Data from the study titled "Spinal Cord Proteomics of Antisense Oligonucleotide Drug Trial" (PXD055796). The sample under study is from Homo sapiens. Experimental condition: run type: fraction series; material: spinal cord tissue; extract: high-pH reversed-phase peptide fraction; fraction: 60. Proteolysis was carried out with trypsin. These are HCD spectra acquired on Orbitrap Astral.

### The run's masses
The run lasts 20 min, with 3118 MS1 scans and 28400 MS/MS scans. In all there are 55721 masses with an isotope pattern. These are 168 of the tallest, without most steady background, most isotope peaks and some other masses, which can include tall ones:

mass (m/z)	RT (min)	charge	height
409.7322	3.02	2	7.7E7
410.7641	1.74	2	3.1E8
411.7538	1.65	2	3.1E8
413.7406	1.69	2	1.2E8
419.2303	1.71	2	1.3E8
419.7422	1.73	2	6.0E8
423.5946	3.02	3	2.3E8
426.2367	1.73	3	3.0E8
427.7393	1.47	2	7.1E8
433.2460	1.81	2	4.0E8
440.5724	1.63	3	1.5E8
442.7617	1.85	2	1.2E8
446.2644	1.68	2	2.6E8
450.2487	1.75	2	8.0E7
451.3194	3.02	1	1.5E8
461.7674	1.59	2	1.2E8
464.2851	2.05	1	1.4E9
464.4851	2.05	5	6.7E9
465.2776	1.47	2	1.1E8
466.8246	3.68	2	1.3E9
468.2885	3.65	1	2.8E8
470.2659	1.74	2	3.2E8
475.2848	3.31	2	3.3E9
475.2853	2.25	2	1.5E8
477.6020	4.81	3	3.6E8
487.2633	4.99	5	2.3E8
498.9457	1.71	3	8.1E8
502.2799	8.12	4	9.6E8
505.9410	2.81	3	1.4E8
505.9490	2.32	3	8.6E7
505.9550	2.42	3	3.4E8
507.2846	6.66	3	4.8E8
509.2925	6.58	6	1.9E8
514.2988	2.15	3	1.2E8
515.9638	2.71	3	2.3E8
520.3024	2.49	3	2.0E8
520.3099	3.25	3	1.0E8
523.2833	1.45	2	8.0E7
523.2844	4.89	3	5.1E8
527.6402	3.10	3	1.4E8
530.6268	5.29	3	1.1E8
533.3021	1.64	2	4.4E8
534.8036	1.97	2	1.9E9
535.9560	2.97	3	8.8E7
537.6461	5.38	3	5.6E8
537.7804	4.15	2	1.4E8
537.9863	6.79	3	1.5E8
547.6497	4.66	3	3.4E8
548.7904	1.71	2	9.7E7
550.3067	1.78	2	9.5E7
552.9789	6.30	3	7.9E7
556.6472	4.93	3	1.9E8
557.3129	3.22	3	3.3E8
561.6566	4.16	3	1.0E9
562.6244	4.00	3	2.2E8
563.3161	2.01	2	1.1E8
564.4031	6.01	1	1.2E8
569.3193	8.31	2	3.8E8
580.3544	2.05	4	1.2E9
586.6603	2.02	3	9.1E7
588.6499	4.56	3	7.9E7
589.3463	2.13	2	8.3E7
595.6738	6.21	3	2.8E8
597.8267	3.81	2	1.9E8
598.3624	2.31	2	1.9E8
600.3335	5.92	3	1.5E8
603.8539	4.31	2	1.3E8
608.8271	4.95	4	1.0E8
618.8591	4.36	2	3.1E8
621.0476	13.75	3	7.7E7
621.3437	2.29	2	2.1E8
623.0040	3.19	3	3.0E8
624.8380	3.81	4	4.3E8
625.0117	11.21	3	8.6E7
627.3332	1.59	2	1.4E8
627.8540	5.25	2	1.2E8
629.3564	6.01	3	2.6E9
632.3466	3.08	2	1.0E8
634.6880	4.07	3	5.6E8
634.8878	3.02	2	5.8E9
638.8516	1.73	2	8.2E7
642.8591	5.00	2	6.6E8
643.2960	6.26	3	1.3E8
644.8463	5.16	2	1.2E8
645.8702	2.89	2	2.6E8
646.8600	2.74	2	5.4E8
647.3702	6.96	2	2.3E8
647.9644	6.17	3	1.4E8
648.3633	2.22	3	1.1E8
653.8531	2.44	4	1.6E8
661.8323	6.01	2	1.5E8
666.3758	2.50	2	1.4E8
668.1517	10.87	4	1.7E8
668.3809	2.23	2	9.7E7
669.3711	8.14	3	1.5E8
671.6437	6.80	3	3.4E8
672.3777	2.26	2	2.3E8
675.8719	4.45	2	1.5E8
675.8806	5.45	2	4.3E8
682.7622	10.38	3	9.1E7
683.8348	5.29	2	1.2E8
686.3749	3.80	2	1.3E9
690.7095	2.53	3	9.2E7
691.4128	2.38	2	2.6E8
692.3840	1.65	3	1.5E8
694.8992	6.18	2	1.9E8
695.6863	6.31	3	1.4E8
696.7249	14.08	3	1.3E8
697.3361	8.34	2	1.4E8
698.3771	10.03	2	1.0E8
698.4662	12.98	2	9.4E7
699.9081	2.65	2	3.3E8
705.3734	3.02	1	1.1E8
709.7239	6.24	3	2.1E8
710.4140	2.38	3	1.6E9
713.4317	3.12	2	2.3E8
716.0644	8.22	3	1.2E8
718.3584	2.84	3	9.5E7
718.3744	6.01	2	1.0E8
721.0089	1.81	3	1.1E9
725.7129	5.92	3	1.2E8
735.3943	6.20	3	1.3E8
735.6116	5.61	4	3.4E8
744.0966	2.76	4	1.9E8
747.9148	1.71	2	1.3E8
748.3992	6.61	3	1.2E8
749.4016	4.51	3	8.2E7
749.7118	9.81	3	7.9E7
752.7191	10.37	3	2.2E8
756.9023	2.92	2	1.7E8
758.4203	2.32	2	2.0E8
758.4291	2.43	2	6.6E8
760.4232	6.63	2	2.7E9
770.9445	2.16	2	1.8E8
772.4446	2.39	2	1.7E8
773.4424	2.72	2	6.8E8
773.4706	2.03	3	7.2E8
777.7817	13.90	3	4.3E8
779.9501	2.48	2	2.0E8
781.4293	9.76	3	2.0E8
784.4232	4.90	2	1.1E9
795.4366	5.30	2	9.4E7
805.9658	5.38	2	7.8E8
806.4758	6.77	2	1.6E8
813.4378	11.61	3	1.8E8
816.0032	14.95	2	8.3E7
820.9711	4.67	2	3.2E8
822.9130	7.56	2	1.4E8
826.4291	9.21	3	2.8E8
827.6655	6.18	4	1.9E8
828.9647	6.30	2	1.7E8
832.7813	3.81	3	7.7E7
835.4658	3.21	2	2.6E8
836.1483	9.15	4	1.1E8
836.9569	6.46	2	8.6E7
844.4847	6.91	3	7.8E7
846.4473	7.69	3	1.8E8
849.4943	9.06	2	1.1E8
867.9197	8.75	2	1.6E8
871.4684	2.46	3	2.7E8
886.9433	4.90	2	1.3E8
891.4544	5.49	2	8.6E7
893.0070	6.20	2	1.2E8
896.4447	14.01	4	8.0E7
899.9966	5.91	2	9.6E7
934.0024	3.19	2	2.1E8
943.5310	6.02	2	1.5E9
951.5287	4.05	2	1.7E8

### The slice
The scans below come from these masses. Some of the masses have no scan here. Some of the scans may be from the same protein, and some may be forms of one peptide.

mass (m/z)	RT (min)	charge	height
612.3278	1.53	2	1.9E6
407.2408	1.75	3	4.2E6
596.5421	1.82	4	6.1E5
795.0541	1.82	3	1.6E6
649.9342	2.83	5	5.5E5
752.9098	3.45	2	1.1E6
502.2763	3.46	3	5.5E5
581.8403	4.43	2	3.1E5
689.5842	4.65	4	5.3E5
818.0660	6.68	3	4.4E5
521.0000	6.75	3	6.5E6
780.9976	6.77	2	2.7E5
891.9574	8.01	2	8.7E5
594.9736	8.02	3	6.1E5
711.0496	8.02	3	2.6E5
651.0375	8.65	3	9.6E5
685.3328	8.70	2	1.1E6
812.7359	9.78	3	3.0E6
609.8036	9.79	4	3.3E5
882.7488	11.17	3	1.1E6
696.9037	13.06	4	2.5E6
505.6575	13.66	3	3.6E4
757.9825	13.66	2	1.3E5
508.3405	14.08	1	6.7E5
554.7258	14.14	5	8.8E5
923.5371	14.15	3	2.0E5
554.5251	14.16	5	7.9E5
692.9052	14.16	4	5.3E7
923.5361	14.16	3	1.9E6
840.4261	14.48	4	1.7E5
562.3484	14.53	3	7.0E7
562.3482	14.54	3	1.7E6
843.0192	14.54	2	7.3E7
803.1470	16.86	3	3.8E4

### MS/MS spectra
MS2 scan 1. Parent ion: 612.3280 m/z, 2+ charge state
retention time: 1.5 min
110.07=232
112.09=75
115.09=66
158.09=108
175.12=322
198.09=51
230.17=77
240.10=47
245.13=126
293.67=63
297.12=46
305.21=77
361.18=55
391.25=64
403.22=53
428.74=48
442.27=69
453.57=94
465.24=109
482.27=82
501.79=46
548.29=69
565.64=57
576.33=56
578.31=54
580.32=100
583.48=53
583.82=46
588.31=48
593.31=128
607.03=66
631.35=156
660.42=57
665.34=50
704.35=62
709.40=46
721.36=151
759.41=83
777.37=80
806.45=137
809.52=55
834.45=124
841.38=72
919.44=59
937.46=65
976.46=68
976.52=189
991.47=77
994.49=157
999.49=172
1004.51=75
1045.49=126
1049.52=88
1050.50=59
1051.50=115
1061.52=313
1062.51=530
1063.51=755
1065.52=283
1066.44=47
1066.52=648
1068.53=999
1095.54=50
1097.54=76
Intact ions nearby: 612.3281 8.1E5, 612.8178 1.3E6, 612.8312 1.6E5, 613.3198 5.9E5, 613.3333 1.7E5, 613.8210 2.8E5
Fragment annotation: 175.12 y1, 631.35 y5, 721.36 b3, 806.45 a4, 593.31 b2, 245.13 y2-NH3, 834.45 b4, 465.24 b1, 158.09 y1-NH3, 1049.52 b6, 759.41 y6, 305.21 whole tag, 112.09 immonium R-NH3
Suggested sequence: [TMTpro]-C[Carbamidomethyl]QQLQSR
Certainty: high, 95%
Not ruled out: none close
From: Early endosome antigen 1 (EEA1, Q15075) (or a close relative)

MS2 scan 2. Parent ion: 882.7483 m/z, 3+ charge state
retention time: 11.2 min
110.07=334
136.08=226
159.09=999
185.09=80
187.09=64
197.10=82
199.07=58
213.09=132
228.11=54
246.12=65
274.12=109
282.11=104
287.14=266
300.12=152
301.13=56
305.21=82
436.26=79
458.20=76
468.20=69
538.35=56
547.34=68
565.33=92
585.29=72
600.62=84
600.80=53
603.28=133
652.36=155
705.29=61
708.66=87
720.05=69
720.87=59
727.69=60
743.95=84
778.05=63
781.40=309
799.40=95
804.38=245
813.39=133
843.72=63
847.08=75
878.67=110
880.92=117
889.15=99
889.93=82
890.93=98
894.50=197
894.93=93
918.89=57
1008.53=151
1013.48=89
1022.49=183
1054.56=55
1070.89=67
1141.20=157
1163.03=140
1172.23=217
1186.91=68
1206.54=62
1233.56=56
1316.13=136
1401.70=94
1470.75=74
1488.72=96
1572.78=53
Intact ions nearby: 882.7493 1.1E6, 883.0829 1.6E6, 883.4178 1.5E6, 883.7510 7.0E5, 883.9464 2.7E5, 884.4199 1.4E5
Fragment annotation: 159.09 immonium W, 110.07 immonium H, 781.40 b4, 804.38 b11-H2O++, 136.08 immonium Y, 894.50 b5, 1022.49 b15++, 652.36 b3, 300.12 SPD internal, 1008.53 b6, 1163.03 b18-H2O++, 813.39 b11++, 603.28 y5, 213.09 PD internal, 274.12 SW internal, 282.11 SPD-H2O internal, 1488.72 b10, 1401.70 b9, 894.93 b12++, 565.33 b2, 1013.48 b15-H2O++, 305.21 whole tag, 185.09 SP internal, 246.12 SW-CO internal, 301.13 HY internal
Suggested sequence: [TMTpro]-PYSELNYETSHYPASPDSWV
Certainty: very high, 99%
Not ruled out: none close
From: Catenin delta-2 (CTNND2, Q9UQB3)

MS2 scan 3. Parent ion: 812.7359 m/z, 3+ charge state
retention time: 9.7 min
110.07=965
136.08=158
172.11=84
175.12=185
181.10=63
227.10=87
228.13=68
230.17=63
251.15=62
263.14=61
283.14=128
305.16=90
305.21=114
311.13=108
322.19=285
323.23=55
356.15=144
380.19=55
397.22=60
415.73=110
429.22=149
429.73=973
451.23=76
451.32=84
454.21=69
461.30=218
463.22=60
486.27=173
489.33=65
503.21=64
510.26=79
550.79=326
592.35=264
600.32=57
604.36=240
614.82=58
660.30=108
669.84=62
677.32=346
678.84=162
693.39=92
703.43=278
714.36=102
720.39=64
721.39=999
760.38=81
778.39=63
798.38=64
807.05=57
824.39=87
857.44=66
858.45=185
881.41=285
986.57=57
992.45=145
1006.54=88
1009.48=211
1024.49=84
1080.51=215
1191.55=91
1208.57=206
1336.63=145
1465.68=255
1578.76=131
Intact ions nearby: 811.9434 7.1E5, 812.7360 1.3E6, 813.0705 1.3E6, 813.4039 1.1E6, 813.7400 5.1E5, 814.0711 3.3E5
Fragment annotation: 721.39 b4, 429.73 b5++, 110.07 immonium H, 677.32 y5, 550.79 b7++, 322.19 y2, 881.41 y7, 592.35 b3, 1465.68 y12, 461.30 b2, 1080.51 y9, 1009.48 y8, 1208.57 y10, 175.12 y1, 858.45 b5, 486.27 b6++, 678.84 b9++, 992.45 y8-NH3, 1336.63 y11, 356.15 PEE internal, 1578.76 y13, 305.21 whole tag, 660.30 y5-NH3, 714.36 b10++, 693.39 a4, 1191.55 y10-NH3, 305.16 y2-NH3, 824.39 y6, 227.10 PE internal, 451.23 y3, 798.38 b12-NH3++, 503.21 FPEE internal, 778.39 b11++, 669.84 b9-H2O++, 251.15 HL internal, 614.82 b8++, 807.05 p-NH3+++, 380.19 EHL internal
Suggested sequence: [TMTpro]-GVMEHLEQQAQGFPEEFR
Certainty: very high, 99%
Not ruled out: none close
From: Spectrin beta chain, erythrocytic (SPTB, P11277)

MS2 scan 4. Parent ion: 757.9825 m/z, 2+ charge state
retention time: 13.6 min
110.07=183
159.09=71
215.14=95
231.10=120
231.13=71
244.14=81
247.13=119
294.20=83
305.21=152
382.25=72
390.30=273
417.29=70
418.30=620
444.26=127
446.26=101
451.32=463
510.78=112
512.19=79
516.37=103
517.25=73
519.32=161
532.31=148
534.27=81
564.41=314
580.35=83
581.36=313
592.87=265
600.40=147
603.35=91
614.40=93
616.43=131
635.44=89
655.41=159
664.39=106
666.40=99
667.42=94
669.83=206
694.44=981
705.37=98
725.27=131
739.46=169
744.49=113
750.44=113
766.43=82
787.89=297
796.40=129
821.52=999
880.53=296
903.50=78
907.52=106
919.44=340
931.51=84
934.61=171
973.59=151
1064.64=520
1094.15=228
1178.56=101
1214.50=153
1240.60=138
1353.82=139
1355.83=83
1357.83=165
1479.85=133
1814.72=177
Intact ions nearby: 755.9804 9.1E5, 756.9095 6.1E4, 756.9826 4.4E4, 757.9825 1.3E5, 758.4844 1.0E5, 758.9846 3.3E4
Fragment annotation: 821.52 y4, 694.44 b3, 418.30 b1, 1064.64 b6, 451.32 y1, 564.41 y2, 581.36 b2, 880.53 b4, 390.30 a1, 934.61 y5, 305.21 whole tag, 635.44 y3, 534.27 YLWA internal, 159.09 immonium W
Suggested sequence: [TMTpro]-LYLWALK[TMTpro]
Certainty: very high, 99%
Not ruled out: none close
From: Protein phosphatase 3 catalytic subunit alpha (PPP3CA, Q08209)

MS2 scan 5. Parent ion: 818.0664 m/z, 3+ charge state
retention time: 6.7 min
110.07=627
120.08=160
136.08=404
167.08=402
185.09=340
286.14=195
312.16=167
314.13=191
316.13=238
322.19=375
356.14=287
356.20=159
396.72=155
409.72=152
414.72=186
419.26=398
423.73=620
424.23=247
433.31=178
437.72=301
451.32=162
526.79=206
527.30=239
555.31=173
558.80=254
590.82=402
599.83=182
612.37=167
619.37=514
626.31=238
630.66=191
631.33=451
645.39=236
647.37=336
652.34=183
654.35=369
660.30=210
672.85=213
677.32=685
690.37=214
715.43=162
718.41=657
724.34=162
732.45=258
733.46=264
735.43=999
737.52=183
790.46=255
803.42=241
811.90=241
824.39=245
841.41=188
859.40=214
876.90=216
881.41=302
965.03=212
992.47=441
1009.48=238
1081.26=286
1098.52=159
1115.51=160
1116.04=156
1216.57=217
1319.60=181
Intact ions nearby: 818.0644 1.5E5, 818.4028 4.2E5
Compared with scan 3, the neutral mass is about 15.99 Da heavier. The peaks in common include that scan's y2, y5, y6, y7 and y8. Moved by the same mass, divided by the ion's charge: that scan's b5++ to 437.72, b7++ to 558.80.
Fragment annotation: 677.32 y5, 110.07 immonium H, 992.47 b15-H2O++, 322.19 y2, 881.41 y7, 437.72 b5++, 356.14 PEE internal, 558.80 b7++, 824.39 y6, 1009.48 y8, 660.30 y5-NH3, 1319.60 y11-NH3, 433.31 a2, 724.34 y12-H2O++, 120.08 immonium F
Suggested sequence: [TMTpro]-GVM[Oxidation]EHLEQQAQGFPEEFR
Certainty: high, 90%
Not ruled out: none close
From: Spectrin beta chain, erythrocytic (SPTB, P11277)

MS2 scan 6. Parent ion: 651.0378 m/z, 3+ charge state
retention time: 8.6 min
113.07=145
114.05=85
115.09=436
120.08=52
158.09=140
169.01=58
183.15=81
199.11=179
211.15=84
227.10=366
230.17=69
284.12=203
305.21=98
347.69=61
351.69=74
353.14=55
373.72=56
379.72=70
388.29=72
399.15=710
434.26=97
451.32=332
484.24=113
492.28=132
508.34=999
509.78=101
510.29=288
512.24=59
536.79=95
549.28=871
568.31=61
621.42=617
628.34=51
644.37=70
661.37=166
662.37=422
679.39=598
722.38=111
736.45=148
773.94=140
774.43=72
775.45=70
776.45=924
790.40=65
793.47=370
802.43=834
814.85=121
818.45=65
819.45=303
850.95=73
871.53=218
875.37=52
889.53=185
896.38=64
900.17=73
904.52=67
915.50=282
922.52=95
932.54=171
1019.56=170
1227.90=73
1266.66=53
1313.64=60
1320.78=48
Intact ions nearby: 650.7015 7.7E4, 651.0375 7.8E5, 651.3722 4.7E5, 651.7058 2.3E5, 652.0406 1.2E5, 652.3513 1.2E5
Fragment annotation: 508.34 y2, 776.45 y5-NH3, 549.28 b2, 802.43 b4-NH3, 399.15 PEGD internal, 621.42 y3, 662.37 b3, 793.47 y5, 227.10 PE internal, 451.32 y1, 819.45 b4, 510.29 y7++, 915.50 b5-NH3, 284.12 PEG internal, 199.11 PE-CO internal, 932.54 b5, 1019.56 y7, 736.45 y4, 722.38 b10++, 305.21 whole tag, 434.26 b1, 922.52 y6, 1313.64 b9-NH3
Suggested sequence: [TMTpro]-EDLR[Deamidated]LPEGDLGK[TMTpro]
Certainty: high, 90%
Not ruled out: none close
From: Eukaryotic translation initiation factor 5A-1 (EIF5A, P63241) (or a close relative)

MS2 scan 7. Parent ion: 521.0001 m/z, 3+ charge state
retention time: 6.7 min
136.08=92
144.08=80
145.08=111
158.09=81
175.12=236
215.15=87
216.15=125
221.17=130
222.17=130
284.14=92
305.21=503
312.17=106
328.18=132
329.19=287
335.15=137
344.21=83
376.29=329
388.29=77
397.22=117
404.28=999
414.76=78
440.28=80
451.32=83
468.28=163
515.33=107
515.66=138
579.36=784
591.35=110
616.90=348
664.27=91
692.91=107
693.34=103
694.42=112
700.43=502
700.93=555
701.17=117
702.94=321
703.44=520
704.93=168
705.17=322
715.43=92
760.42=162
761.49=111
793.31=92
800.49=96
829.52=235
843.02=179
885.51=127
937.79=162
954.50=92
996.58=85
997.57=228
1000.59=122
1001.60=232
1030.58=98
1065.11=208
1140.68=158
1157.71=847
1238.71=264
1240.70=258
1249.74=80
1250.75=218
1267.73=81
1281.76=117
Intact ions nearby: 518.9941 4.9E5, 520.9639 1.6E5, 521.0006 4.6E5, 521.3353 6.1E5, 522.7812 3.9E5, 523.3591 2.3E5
Fragment annotation: 404.28 b1, 1157.71 y7, 579.36 y7++, 305.21 whole tag, 616.90 b5++, 376.29 a1, 329.19 y3, 175.12 y1, 1140.68 y7-NH3, 515.66 p-NH3+++ M+1, 397.22 PWL internal, 761.49 y4, 515.33 p-NH3+++, 312.17 y3-NH3, 800.49 b4, 158.09 y1-NH3
Suggested sequence: [TMTpro]-VPWLK[TMTpro]PGR
Certainty: high, 95%
Not ruled out: none close
From: Isoform 3 of Myelin basic protein (MBP, P02686-3)

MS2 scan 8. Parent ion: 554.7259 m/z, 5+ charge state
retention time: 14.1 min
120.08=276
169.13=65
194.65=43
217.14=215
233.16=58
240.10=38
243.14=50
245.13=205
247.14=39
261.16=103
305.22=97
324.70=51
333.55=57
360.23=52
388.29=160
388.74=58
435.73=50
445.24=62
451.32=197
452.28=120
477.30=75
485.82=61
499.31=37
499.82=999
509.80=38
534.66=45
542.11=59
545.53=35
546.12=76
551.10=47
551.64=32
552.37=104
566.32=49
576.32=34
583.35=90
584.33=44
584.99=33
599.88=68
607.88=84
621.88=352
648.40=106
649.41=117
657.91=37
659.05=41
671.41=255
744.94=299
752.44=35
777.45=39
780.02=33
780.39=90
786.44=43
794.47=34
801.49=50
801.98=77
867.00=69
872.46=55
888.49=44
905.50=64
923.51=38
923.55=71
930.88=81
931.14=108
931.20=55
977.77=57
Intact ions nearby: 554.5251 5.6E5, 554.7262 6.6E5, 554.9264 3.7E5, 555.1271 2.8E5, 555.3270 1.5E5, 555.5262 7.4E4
Fragment annotation: 499.82 b3++, 621.88 b5++, 744.94 b7++, 120.08 immonium F, 671.41 b6++, 245.13 PF internal, 451.32 y1, 452.28 b1, 648.40 y3-H2O, 552.37 y2, 261.16 FL internal, 305.22 whole tag, 801.98 b8++ M+1, 923.55 b10++, 867.00 b9++, 905.50 y5-H2O, 233.16 FL-CO internal, 388.74 y4-H2O++, 360.23 VFL internal, 324.70 y3-H2O++, 801.49 b8++, 243.14 IE internal, 566.32 b2, 584.33 y7++, 247.14 FV internal, 777.45 y4-NH3, 509.80 y6-H2O++, 923.51 y5, 794.47 y4
Suggested sequence: [TMTpro]-FNK[TMTpro]PFVFLMIEQNTK[TMTpro] selected as M+1
Certainty: very high, 99%
Not ruled out: none close
From: Alpha-1-antitrypsin (SERPINA1, P01009)

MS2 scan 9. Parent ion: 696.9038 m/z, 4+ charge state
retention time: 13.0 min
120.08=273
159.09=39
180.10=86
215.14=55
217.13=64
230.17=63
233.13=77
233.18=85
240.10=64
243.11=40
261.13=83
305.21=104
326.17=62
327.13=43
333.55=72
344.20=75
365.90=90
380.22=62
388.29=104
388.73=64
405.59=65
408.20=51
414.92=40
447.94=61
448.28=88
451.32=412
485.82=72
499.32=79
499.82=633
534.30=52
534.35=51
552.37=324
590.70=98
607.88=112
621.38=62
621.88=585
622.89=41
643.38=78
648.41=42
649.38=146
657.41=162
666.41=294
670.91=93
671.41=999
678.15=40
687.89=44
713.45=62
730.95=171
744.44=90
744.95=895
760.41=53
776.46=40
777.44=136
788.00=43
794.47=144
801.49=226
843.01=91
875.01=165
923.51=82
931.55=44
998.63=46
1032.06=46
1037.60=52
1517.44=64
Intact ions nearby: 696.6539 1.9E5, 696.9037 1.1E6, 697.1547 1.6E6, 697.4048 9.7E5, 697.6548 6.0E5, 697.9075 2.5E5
Fragment annotation: 671.41 b6++, 744.95 b7++, 499.82 b3++, 621.88 b5++, 451.32 y1, 552.37 y2, 666.41 y3, 120.08 immonium F, 801.49 b8++, 875.01 b9++, 649.38 y3-NH3, 794.47 y4, 777.44 y4-NH3, 305.21 whole tag, 261.13 LM[Oxidation] internal, 923.51 y5, 233.13 LM[Oxidation]-CO internal, 344.20 PFV internal, 388.73 y4-H2O++, 534.35 y2-H2O, 408.20 FLM[Oxidation] internal, 998.63 b3, 931.55 b10++, 776.46 y4-H2O, 243.11 QN internal
Suggested sequence: [TMTpro]-FNK[TMTpro]PFVFLM[Oxidation]IEQNTK[TMTpro]
Certainty: very high, 99%
Not ruled out: none close
From: Alpha-1-antitrypsin (SERPINA1, P01009)

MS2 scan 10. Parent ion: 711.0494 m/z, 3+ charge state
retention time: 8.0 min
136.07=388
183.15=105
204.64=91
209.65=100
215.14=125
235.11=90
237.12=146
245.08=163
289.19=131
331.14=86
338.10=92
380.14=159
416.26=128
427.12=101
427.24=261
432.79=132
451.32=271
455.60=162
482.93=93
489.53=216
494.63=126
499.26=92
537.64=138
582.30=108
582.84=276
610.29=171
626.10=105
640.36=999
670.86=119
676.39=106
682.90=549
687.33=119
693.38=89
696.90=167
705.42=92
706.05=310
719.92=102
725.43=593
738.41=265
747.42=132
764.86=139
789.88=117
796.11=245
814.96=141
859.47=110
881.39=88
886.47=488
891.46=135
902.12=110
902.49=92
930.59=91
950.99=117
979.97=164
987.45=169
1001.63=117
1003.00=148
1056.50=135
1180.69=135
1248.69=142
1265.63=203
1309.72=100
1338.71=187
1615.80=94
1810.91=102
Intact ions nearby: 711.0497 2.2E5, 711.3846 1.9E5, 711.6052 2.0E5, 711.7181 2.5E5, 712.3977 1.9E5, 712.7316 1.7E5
Fragment annotation: 640.36 b8++, 886.47 b12++, 136.07 immonium Y, 582.84 b7++, 738.41 b10-H2O++, 696.90 b9++, 380.14 TYD internal, 747.42 b10++, 950.99 b13++
Suggested sequence: [TMTpro]-RIPIHNEDITYDELV
Certainty: moderate, 75%
Not ruled out: none close
From: Protein TFG (TFG, Q92734), if the peptide is right

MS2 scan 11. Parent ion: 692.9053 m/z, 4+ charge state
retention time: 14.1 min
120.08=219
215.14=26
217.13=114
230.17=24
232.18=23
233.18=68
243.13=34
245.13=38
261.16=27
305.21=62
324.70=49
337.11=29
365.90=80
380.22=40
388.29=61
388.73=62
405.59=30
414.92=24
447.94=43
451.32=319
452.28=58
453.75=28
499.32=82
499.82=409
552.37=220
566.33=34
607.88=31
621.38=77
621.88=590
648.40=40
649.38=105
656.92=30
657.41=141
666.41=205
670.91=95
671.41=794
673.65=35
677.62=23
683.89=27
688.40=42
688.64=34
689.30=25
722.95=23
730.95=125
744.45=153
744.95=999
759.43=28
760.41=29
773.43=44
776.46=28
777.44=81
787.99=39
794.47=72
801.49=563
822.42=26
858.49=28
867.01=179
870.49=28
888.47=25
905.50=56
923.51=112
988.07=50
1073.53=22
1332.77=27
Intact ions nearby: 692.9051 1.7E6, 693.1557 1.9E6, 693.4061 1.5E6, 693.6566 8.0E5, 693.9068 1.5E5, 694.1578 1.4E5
Against scan 9, this peptide measures about 15.99 Da lighter. Recurring here: scan 9's b6++, b7++, b8++, y1, y2, y3, y4 and y5. Moved by the same mass, divided by the ion's charge: that scan's b9++ to 867.01.
Fragment annotation: 744.95 b7++, 671.41 b6++, 621.88 b5++, 801.49 b8++, 499.82 b3++, 451.32 y1, 552.37 y2, 120.08 immonium F, 666.41 y3, 867.01 b9++, 217.13 PF-CO internal, 923.51 y5, 649.38 y3-NH3, 777.44 y4-NH3, 794.47 y4, 388.73 y4-H2O++, 305.21 whole tag, 452.28 b1, 905.50 y5-H2O, 988.07 b11++, 324.70 y3-H2O++, 688.40 p-H2O++++, 648.40 y3-H2O, 245.13 PF internal, 688.64 p-NH3++++, 243.13 IE internal, 566.33 b2, 776.46 y4-H2O, 858.49 b9-NH3++, 453.75 y5-NH3++, 261.16 FL internal, 215.14 IE-CO internal
Suggested sequence: [TMTpro]-FNK[TMTpro]PFVFLMIEQNTK[TMTpro]
Certainty: very high, 99%
Not ruled out: none close
From: Alpha-1-antitrypsin (SERPINA1, P01009)

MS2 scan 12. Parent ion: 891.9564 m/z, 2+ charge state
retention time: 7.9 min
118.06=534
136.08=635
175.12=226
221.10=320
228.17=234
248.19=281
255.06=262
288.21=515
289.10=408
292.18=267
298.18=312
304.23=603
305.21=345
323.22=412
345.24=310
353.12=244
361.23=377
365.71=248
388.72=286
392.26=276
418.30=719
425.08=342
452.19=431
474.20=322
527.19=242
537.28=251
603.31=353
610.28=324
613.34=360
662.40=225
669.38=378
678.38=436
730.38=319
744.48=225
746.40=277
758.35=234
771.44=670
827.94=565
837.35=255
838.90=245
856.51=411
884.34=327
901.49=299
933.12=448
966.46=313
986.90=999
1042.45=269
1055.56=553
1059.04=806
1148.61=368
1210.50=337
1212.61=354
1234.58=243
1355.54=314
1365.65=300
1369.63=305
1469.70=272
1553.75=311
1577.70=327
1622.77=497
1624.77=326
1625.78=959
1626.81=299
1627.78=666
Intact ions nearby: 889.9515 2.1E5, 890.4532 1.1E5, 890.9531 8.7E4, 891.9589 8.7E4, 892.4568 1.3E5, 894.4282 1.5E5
Fragment annotation: 418.30 b1, 288.21 y2, 678.38 b3, 305.21 whole tag, 966.46 b5, 746.40 y6, 1234.58 y10, 175.12 y1
Suggested sequence: [TMTpro]-LMEQC[Carbamidomethyl]ASLEELR
Certainty: high, 90%
Not ruled out: none close
From: Protein adenylyltransferase SelO, mitochondrial (SELENOO, Q9BVL4)

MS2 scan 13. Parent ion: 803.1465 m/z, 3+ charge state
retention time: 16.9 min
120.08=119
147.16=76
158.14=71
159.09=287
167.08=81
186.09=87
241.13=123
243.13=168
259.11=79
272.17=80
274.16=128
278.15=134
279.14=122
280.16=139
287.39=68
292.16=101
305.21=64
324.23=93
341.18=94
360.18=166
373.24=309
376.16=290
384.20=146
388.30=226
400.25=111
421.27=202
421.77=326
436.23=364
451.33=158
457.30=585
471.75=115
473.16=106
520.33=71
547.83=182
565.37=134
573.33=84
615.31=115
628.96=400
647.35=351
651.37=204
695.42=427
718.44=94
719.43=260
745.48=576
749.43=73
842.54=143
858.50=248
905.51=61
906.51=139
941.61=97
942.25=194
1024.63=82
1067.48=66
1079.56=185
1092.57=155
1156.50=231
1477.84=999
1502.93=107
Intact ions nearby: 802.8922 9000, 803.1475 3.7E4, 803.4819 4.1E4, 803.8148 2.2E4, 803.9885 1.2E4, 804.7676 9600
Fragment annotation: 745.48 b4, 159.09 immonium W, 719.43 y4, 451.33 y1, 842.54 b5, 565.37 y2, 120.08 immonium F, 1502.93 b11, 941.61 b6, 1024.63 b7-H2O, 905.51 y5
Suggested sequence: [TMTpro]-LLVDPVTSIFLWPGNK[TMTpro]
Certainty: high, 90%
Not ruled out: none close
From: FERM and PDZ domain-containing protein 1 (FRMPD1, Q5SYB0)

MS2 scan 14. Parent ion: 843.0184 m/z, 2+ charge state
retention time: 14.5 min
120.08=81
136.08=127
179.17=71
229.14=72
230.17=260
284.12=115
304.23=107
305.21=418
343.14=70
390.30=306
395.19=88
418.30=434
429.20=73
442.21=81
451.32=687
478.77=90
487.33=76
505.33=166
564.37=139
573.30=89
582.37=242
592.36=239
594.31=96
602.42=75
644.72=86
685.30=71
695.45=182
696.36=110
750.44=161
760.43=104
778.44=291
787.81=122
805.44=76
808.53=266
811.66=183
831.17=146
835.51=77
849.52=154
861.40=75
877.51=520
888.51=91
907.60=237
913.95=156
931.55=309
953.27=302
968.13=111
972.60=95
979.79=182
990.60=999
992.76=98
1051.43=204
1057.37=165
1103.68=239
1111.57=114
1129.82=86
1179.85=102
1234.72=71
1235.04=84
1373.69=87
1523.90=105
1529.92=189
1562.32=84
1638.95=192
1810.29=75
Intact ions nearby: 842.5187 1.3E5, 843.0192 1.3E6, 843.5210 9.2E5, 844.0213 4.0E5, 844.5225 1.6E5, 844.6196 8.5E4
Fragment annotation: 990.60 b6, 451.32 y1, 877.51 b5, 418.30 b1, 305.21 whole tag, 390.30 a1, 778.44 b4, 808.53 y4, 582.37 y2, 592.36 b3, 1103.68 b7, 907.60 y5, 695.45 y3, 505.33 b2, 750.44 a4, 849.52 a5, 564.37 a3, 760.43 b4-H2O, 972.60 b6-H2O, 487.33 b2-H2O, 1234.72 b8
Suggested sequence: [TMTpro]-LSSWVLLMK[TMTpro]
Certainty: very high, 99%
Not ruled out: none close
From: Alpha-1-antitrypsin (SERPINA1, P01009)

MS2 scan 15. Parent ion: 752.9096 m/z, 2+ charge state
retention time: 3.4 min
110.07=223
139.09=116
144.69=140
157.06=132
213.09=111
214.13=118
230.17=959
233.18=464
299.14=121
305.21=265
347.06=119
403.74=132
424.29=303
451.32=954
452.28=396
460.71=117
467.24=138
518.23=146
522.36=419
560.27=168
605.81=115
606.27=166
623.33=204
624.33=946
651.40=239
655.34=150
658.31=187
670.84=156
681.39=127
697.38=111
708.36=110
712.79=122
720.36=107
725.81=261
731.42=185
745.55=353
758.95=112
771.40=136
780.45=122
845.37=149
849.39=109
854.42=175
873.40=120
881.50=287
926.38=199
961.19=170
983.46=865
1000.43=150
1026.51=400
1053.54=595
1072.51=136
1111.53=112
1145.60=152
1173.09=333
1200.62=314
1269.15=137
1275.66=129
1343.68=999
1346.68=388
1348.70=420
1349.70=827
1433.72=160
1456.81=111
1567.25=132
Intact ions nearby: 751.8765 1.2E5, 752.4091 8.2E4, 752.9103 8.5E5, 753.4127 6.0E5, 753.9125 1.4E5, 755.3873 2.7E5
Fragment annotation: 451.32 y1, 624.33 b3, 983.46 b6, 1053.54 y7, 522.36 y2, 452.28 b1, 424.29 a1, 881.50 y5, 305.21 whole tag, 651.40 y3, 854.42 b5, 780.45 y4
Suggested sequence: [TMTpro]-FGDTEEAK[TMTpro]
Certainty: very high, 99%
Not ruled out: none close
From: Alpha-1-antitrypsin (SERPINA1, P01009)

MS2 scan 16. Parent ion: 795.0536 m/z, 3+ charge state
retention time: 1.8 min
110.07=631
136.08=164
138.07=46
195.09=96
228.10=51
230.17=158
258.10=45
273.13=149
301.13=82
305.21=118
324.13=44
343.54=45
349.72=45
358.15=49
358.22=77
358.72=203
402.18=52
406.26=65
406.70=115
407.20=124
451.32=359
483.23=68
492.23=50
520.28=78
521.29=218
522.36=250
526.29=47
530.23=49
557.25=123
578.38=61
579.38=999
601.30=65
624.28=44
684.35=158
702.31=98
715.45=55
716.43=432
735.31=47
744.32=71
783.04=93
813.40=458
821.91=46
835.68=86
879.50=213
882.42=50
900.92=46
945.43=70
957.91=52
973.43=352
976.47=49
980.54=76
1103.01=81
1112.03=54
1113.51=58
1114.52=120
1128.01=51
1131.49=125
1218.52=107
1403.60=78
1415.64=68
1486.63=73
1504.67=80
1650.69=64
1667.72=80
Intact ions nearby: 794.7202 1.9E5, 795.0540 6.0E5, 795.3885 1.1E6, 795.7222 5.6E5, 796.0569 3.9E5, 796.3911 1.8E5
Fragment annotation: 579.38 y3, 110.07 immonium H, 813.40 b4, 716.43 y4, 451.32 y1, 973.43 b5, 522.36 y2, 521.29 b2, 879.50 y5, 358.72 y4++, 136.08 immonium Y, 684.35 b3, 273.13 YH-CO internal, 1131.49 b7, 305.21 whole tag, 1218.52 b8, 195.09 HG internal, 301.13 YH internal, 1504.67 b11, 1667.72 b12, 1403.60 b10, 980.54 y6, 1486.63 b11-H2O, 945.43 a5, 406.26 b1, 1650.69 b12-NH3, 957.91 b15-H2O++, 358.15 YHG internal, 526.29 y7++
Suggested sequence: [TMTpro]-TDYEC[Carbamidomethyl]TGSNATYHGAK[TMTpro]
Certainty: very high, 99%
Not ruled out: none close
From: Catenin delta-2 (CTNND2, Q9UQB3)

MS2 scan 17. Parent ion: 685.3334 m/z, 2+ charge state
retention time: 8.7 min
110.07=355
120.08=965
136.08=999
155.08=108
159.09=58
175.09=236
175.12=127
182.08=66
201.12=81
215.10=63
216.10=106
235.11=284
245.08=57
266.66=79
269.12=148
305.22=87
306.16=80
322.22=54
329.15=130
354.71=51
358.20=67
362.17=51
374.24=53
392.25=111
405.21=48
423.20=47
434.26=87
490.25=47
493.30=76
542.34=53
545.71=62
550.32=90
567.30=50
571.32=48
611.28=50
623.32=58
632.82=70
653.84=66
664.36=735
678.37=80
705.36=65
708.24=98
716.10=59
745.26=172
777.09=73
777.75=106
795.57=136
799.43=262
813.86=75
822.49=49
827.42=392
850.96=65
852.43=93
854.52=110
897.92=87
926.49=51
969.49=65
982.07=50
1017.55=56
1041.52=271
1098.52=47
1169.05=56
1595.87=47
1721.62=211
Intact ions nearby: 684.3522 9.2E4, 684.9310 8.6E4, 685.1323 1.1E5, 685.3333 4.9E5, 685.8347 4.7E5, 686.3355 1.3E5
Fragment annotation: 136.08 immonium Y, 120.08 immonium F, 664.36 b4, 827.42 b5, 1041.52 b7, 799.43 a5, 329.15 y2, 392.25 b1, 550.32 b3, 305.22 whole tag, 493.30 b2, 182.08 y1, 215.10 VD internal, 362.17 VDF internal, 926.49 b6
Suggested sequence: [TMTpro]-STGNYVDFY
Certainty: very high, 99%
Not ruled out: none close
From: Catenin delta-2 (CTNND2, Q9UQB3)

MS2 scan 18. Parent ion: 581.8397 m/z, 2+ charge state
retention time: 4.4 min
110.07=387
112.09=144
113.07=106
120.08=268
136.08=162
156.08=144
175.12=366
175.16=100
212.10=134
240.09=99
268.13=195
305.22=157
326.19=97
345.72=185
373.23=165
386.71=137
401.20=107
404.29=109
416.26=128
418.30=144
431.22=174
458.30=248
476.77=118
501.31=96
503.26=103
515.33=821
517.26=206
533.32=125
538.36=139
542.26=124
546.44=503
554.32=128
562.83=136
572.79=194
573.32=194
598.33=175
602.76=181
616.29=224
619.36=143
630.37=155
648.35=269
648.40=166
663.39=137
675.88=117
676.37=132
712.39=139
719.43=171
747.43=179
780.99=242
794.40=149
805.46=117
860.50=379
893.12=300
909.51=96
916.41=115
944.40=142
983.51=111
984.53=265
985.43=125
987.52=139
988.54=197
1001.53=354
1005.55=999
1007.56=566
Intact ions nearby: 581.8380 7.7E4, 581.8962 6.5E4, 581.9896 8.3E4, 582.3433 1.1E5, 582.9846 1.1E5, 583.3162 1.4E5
Fragment annotation: 515.33 y4, 860.50 b5, 175.12 y1, 648.35 b3, 573.32 p-NH3++, 747.43 b4, 719.43 a4, 305.22 whole tag, 630.37 y5, 112.09 immonium R-NH3, 416.26 y3, 533.32 b2, 404.29 b1
Suggested sequence: [TMTpro]-VEDVLQR
Certainty: very high, 98%
Not ruled out: none close
From: Spectrin beta chain, erythrocytic (SPTB, P11277) (or a close relative)

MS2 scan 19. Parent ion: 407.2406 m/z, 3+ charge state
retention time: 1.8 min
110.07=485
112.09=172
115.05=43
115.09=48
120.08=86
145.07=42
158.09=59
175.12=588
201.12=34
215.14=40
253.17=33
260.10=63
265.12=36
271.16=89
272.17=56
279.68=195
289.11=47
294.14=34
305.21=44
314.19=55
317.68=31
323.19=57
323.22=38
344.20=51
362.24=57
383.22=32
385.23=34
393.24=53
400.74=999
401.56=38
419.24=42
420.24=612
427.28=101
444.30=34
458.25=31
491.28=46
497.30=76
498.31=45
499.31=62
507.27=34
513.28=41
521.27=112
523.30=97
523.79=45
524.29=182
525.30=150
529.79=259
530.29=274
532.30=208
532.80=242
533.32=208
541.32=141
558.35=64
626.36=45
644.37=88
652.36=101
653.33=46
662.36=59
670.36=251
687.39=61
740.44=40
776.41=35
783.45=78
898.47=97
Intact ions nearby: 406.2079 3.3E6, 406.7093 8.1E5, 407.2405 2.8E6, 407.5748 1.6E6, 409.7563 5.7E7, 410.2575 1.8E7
Fragment annotation: 400.74 y6++, 420.24 b1, 175.12 y1, 670.36 y5-NH3, 533.32 b2, 279.68 y4++, 112.09 immonium R-NH3, 541.32 y4-NH3, 427.28 y3-NH3, 523.30 b6++, 271.16 y4-NH3++, 783.45 y6-NH3, 558.35 y4, 687.39 y5, 662.36 b3, 158.09 y1-NH3, 314.19 y2-NH3, 344.20 y5++, 305.21 whole tag, 513.28 ENLR internal, 401.56 p-NH3+++, 776.41 b4, 444.30 y3
Suggested sequence: [TMTpro]-DIENLRR
Certainty: very high, 99%
Not ruled out: none close
From: Kinectin (KTN1, Q86UP2)

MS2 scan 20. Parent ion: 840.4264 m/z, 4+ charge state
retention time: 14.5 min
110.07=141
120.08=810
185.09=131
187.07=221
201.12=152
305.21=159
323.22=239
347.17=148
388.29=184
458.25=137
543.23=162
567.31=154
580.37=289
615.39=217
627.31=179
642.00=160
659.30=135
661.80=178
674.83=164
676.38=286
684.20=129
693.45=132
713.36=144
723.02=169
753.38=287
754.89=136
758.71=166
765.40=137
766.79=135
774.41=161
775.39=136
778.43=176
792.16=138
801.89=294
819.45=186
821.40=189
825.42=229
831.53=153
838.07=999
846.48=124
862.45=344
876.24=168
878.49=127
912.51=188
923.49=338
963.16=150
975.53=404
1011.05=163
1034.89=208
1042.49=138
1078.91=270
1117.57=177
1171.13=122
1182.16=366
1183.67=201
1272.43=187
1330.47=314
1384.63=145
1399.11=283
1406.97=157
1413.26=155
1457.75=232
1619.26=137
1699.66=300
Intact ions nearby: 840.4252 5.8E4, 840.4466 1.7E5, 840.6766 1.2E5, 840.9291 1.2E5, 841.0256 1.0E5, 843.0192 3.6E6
Fragment annotation: 120.08 immonium F, 975.53 b6, 862.45 b5, 580.37 y2, 676.38 b3, 305.21 whole tag, 775.39 y12-NH3++, 693.45 y3
Suggested sequence: [TMTpro]-EELGELFAQVPSMGEEGGDADLSIEK[TMTpro]
Certainty: low, 60%
Not ruled out: none close
From: Spectrin beta chain, erythrocytic (SPTB, P11277), if the peptide is right

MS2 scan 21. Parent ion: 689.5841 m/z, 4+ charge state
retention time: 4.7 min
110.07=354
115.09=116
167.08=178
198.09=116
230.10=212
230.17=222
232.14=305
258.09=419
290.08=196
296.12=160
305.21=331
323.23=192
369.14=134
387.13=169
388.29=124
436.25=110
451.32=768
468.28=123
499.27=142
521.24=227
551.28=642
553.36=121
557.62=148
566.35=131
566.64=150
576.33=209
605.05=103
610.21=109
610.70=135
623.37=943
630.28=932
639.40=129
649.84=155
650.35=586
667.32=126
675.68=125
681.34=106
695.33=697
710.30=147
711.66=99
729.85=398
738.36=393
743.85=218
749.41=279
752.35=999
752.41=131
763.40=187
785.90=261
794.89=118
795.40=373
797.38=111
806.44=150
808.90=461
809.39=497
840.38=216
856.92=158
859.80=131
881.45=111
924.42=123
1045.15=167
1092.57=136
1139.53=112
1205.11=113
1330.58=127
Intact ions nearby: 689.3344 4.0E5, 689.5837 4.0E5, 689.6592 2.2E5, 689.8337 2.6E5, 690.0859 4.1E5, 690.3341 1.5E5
Fragment annotation: 752.35 b11++, 623.37 y3, 451.32 y1, 695.33 b10++, 551.28 b2, 650.35 b3, 809.39 b12++ M+1, 808.90 b12++, 258.09 PC[Carbamidomethyl] internal, 110.07 immonium H, 305.21 whole tag, 749.41 b4, 521.24 y6++, 743.85 b11-NH3++, 230.10 PC[Carbamidomethyl]-CO internal, 290.08 C[Carbamidomethyl]E internal, 387.13 PC[Carbamidomethyl]E internal, 806.44 b5, 1092.57 b8, 566.35 y2, 752.41 y4, 924.42 y13++, 881.45 y5, 436.25 b1
Suggested sequence: [TMTpro]-MDVVGTGQC[Carbamidomethyl]HNIPC[Carbamidomethyl]EEGDK[TMTpro] selected as M+1
Certainty: very high, 99%
Not ruled out: none close
From: Gamma-interferon-inducible protein 16 (IFI16, Q16666)

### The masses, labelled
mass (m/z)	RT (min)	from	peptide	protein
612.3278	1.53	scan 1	[TMTpro]-C[Carbamidomethyl]QQLQSR	EEA1 (or a close relative)
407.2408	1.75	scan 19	[TMTpro]-DIENLRR	KTN1
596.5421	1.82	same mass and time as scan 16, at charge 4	[TMTpro]-TDYEC[Carbamidomethyl]TGSNATYHGAK[TMTpro]	CTNND2
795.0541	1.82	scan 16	[TMTpro]-TDYEC[Carbamidomethyl]TGSNATYHGAK[TMTpro]	CTNND2
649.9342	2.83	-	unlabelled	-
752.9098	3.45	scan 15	[TMTpro]-FGDTEEAK[TMTpro]	SERPINA1
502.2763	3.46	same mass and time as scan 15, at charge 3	[TMTpro]-FGDTEEAK[TMTpro]	SERPINA1
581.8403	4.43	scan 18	[TMTpro]-VEDVLQR	SPTB (or a close relative)
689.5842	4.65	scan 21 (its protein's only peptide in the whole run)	[TMTpro]-MDVVGTGQC[Carbamidomethyl]HNIPC[Carbamidomethyl]EEGDK[TMTpro] selected as M+1	IFI16 (rests on one peptide)
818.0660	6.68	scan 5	[TMTpro]-GVM[Oxidation]EHLEQQAQGFPEEFR	SPTB
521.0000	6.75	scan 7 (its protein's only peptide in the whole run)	[TMTpro]-VPWLK[TMTpro]PGR	MBP (rests on one peptide)
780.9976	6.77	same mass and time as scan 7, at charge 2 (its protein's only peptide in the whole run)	[TMTpro]-VPWLK[TMTpro]PGR	MBP (rests on one peptide)
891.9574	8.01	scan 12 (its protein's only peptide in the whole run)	[TMTpro]-LMEQC[Carbamidomethyl]ASLEELR	SELENOO (rests on one peptide)
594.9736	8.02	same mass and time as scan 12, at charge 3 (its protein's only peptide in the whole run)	[TMTpro]-LMEQC[Carbamidomethyl]ASLEELR	SELENOO (rests on one peptide)
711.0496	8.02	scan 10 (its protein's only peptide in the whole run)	[TMTpro]-RIPIHNEDITYDELV (uncertain)	TFG, if the peptide is right (rests on one peptide)
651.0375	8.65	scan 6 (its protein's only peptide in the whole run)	[TMTpro]-EDLR[Deamidated]LPEGDLGK[TMTpro]	EIF5A (or a close relative) (rests on one peptide)
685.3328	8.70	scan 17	[TMTpro]-STGNYVDFY	CTNND2
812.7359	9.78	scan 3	[TMTpro]-GVMEHLEQQAQGFPEEFR	SPTB
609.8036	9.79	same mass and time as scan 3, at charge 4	[TMTpro]-GVMEHLEQQAQGFPEEFR	SPTB
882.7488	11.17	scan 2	[TMTpro]-PYSELNYETSHYPASPDSWV	CTNND2
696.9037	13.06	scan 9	[TMTpro]-FNK[TMTpro]PFVFLM[Oxidation]IEQNTK[TMTpro]	SERPINA1
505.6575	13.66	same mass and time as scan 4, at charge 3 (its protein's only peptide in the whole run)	[TMTpro]-LYLWALK[TMTpro]	PPP3CA (rests on one peptide)
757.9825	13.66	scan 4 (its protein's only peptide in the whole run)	[TMTpro]-LYLWALK[TMTpro]	PPP3CA (rests on one peptide)
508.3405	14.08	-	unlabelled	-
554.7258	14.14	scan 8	[TMTpro]-FNK[TMTpro]PFVFLMIEQNTK[TMTpro] selected as M+1	SERPINA1
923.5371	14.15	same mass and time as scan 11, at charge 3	[TMTpro]-FNK[TMTpro]PFVFLMIEQNTK[TMTpro]	SERPINA1
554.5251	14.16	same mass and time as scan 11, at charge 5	[TMTpro]-FNK[TMTpro]PFVFLMIEQNTK[TMTpro]	SERPINA1
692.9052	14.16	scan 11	[TMTpro]-FNK[TMTpro]PFVFLMIEQNTK[TMTpro]	SERPINA1
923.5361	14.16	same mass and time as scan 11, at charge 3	[TMTpro]-FNK[TMTpro]PFVFLMIEQNTK[TMTpro]	SERPINA1
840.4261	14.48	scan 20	[TMTpro]-EELGELFAQVPSMGEEGGDADLSIEK[TMTpro] (uncertain)	SPTB, if the peptide is right
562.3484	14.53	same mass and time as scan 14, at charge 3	[TMTpro]-LSSWVLLMK[TMTpro]	SERPINA1
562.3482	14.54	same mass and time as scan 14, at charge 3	[TMTpro]-LSSWVLLMK[TMTpro]	SERPINA1
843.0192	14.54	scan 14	[TMTpro]-LSSWVLLMK[TMTpro]	SERPINA1
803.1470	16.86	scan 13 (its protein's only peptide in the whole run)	[TMTpro]-LLVDPVTSIFLWPGNK[TMTpro]	FRMPD1 (rests on one peptide)

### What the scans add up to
- Scans 2, 16 and 17: 3 peptides of Catenin delta-2 (CTNND2, Q9UQB3). These scans cover residues 1088-1103, 1193-1201 and 1206-1225 of its 1225 residues.
- Scans 3, 5 and 18: 2 peptides of Spectrin beta chain, erythrocytic (SPTB, P11277). These scans cover residues 797-814 and 1534-1540 of its 2137 residues. 1 of the peptides could also come from a close relative. Scan 20 may belong here too.
- Scans 8, 9, 11, 14 and 15: 3 peptides of Alpha-1-antitrypsin (SERPINA1, P01009). These scans cover residues 171-178, 259-267 and 390-404 of its 418 residues.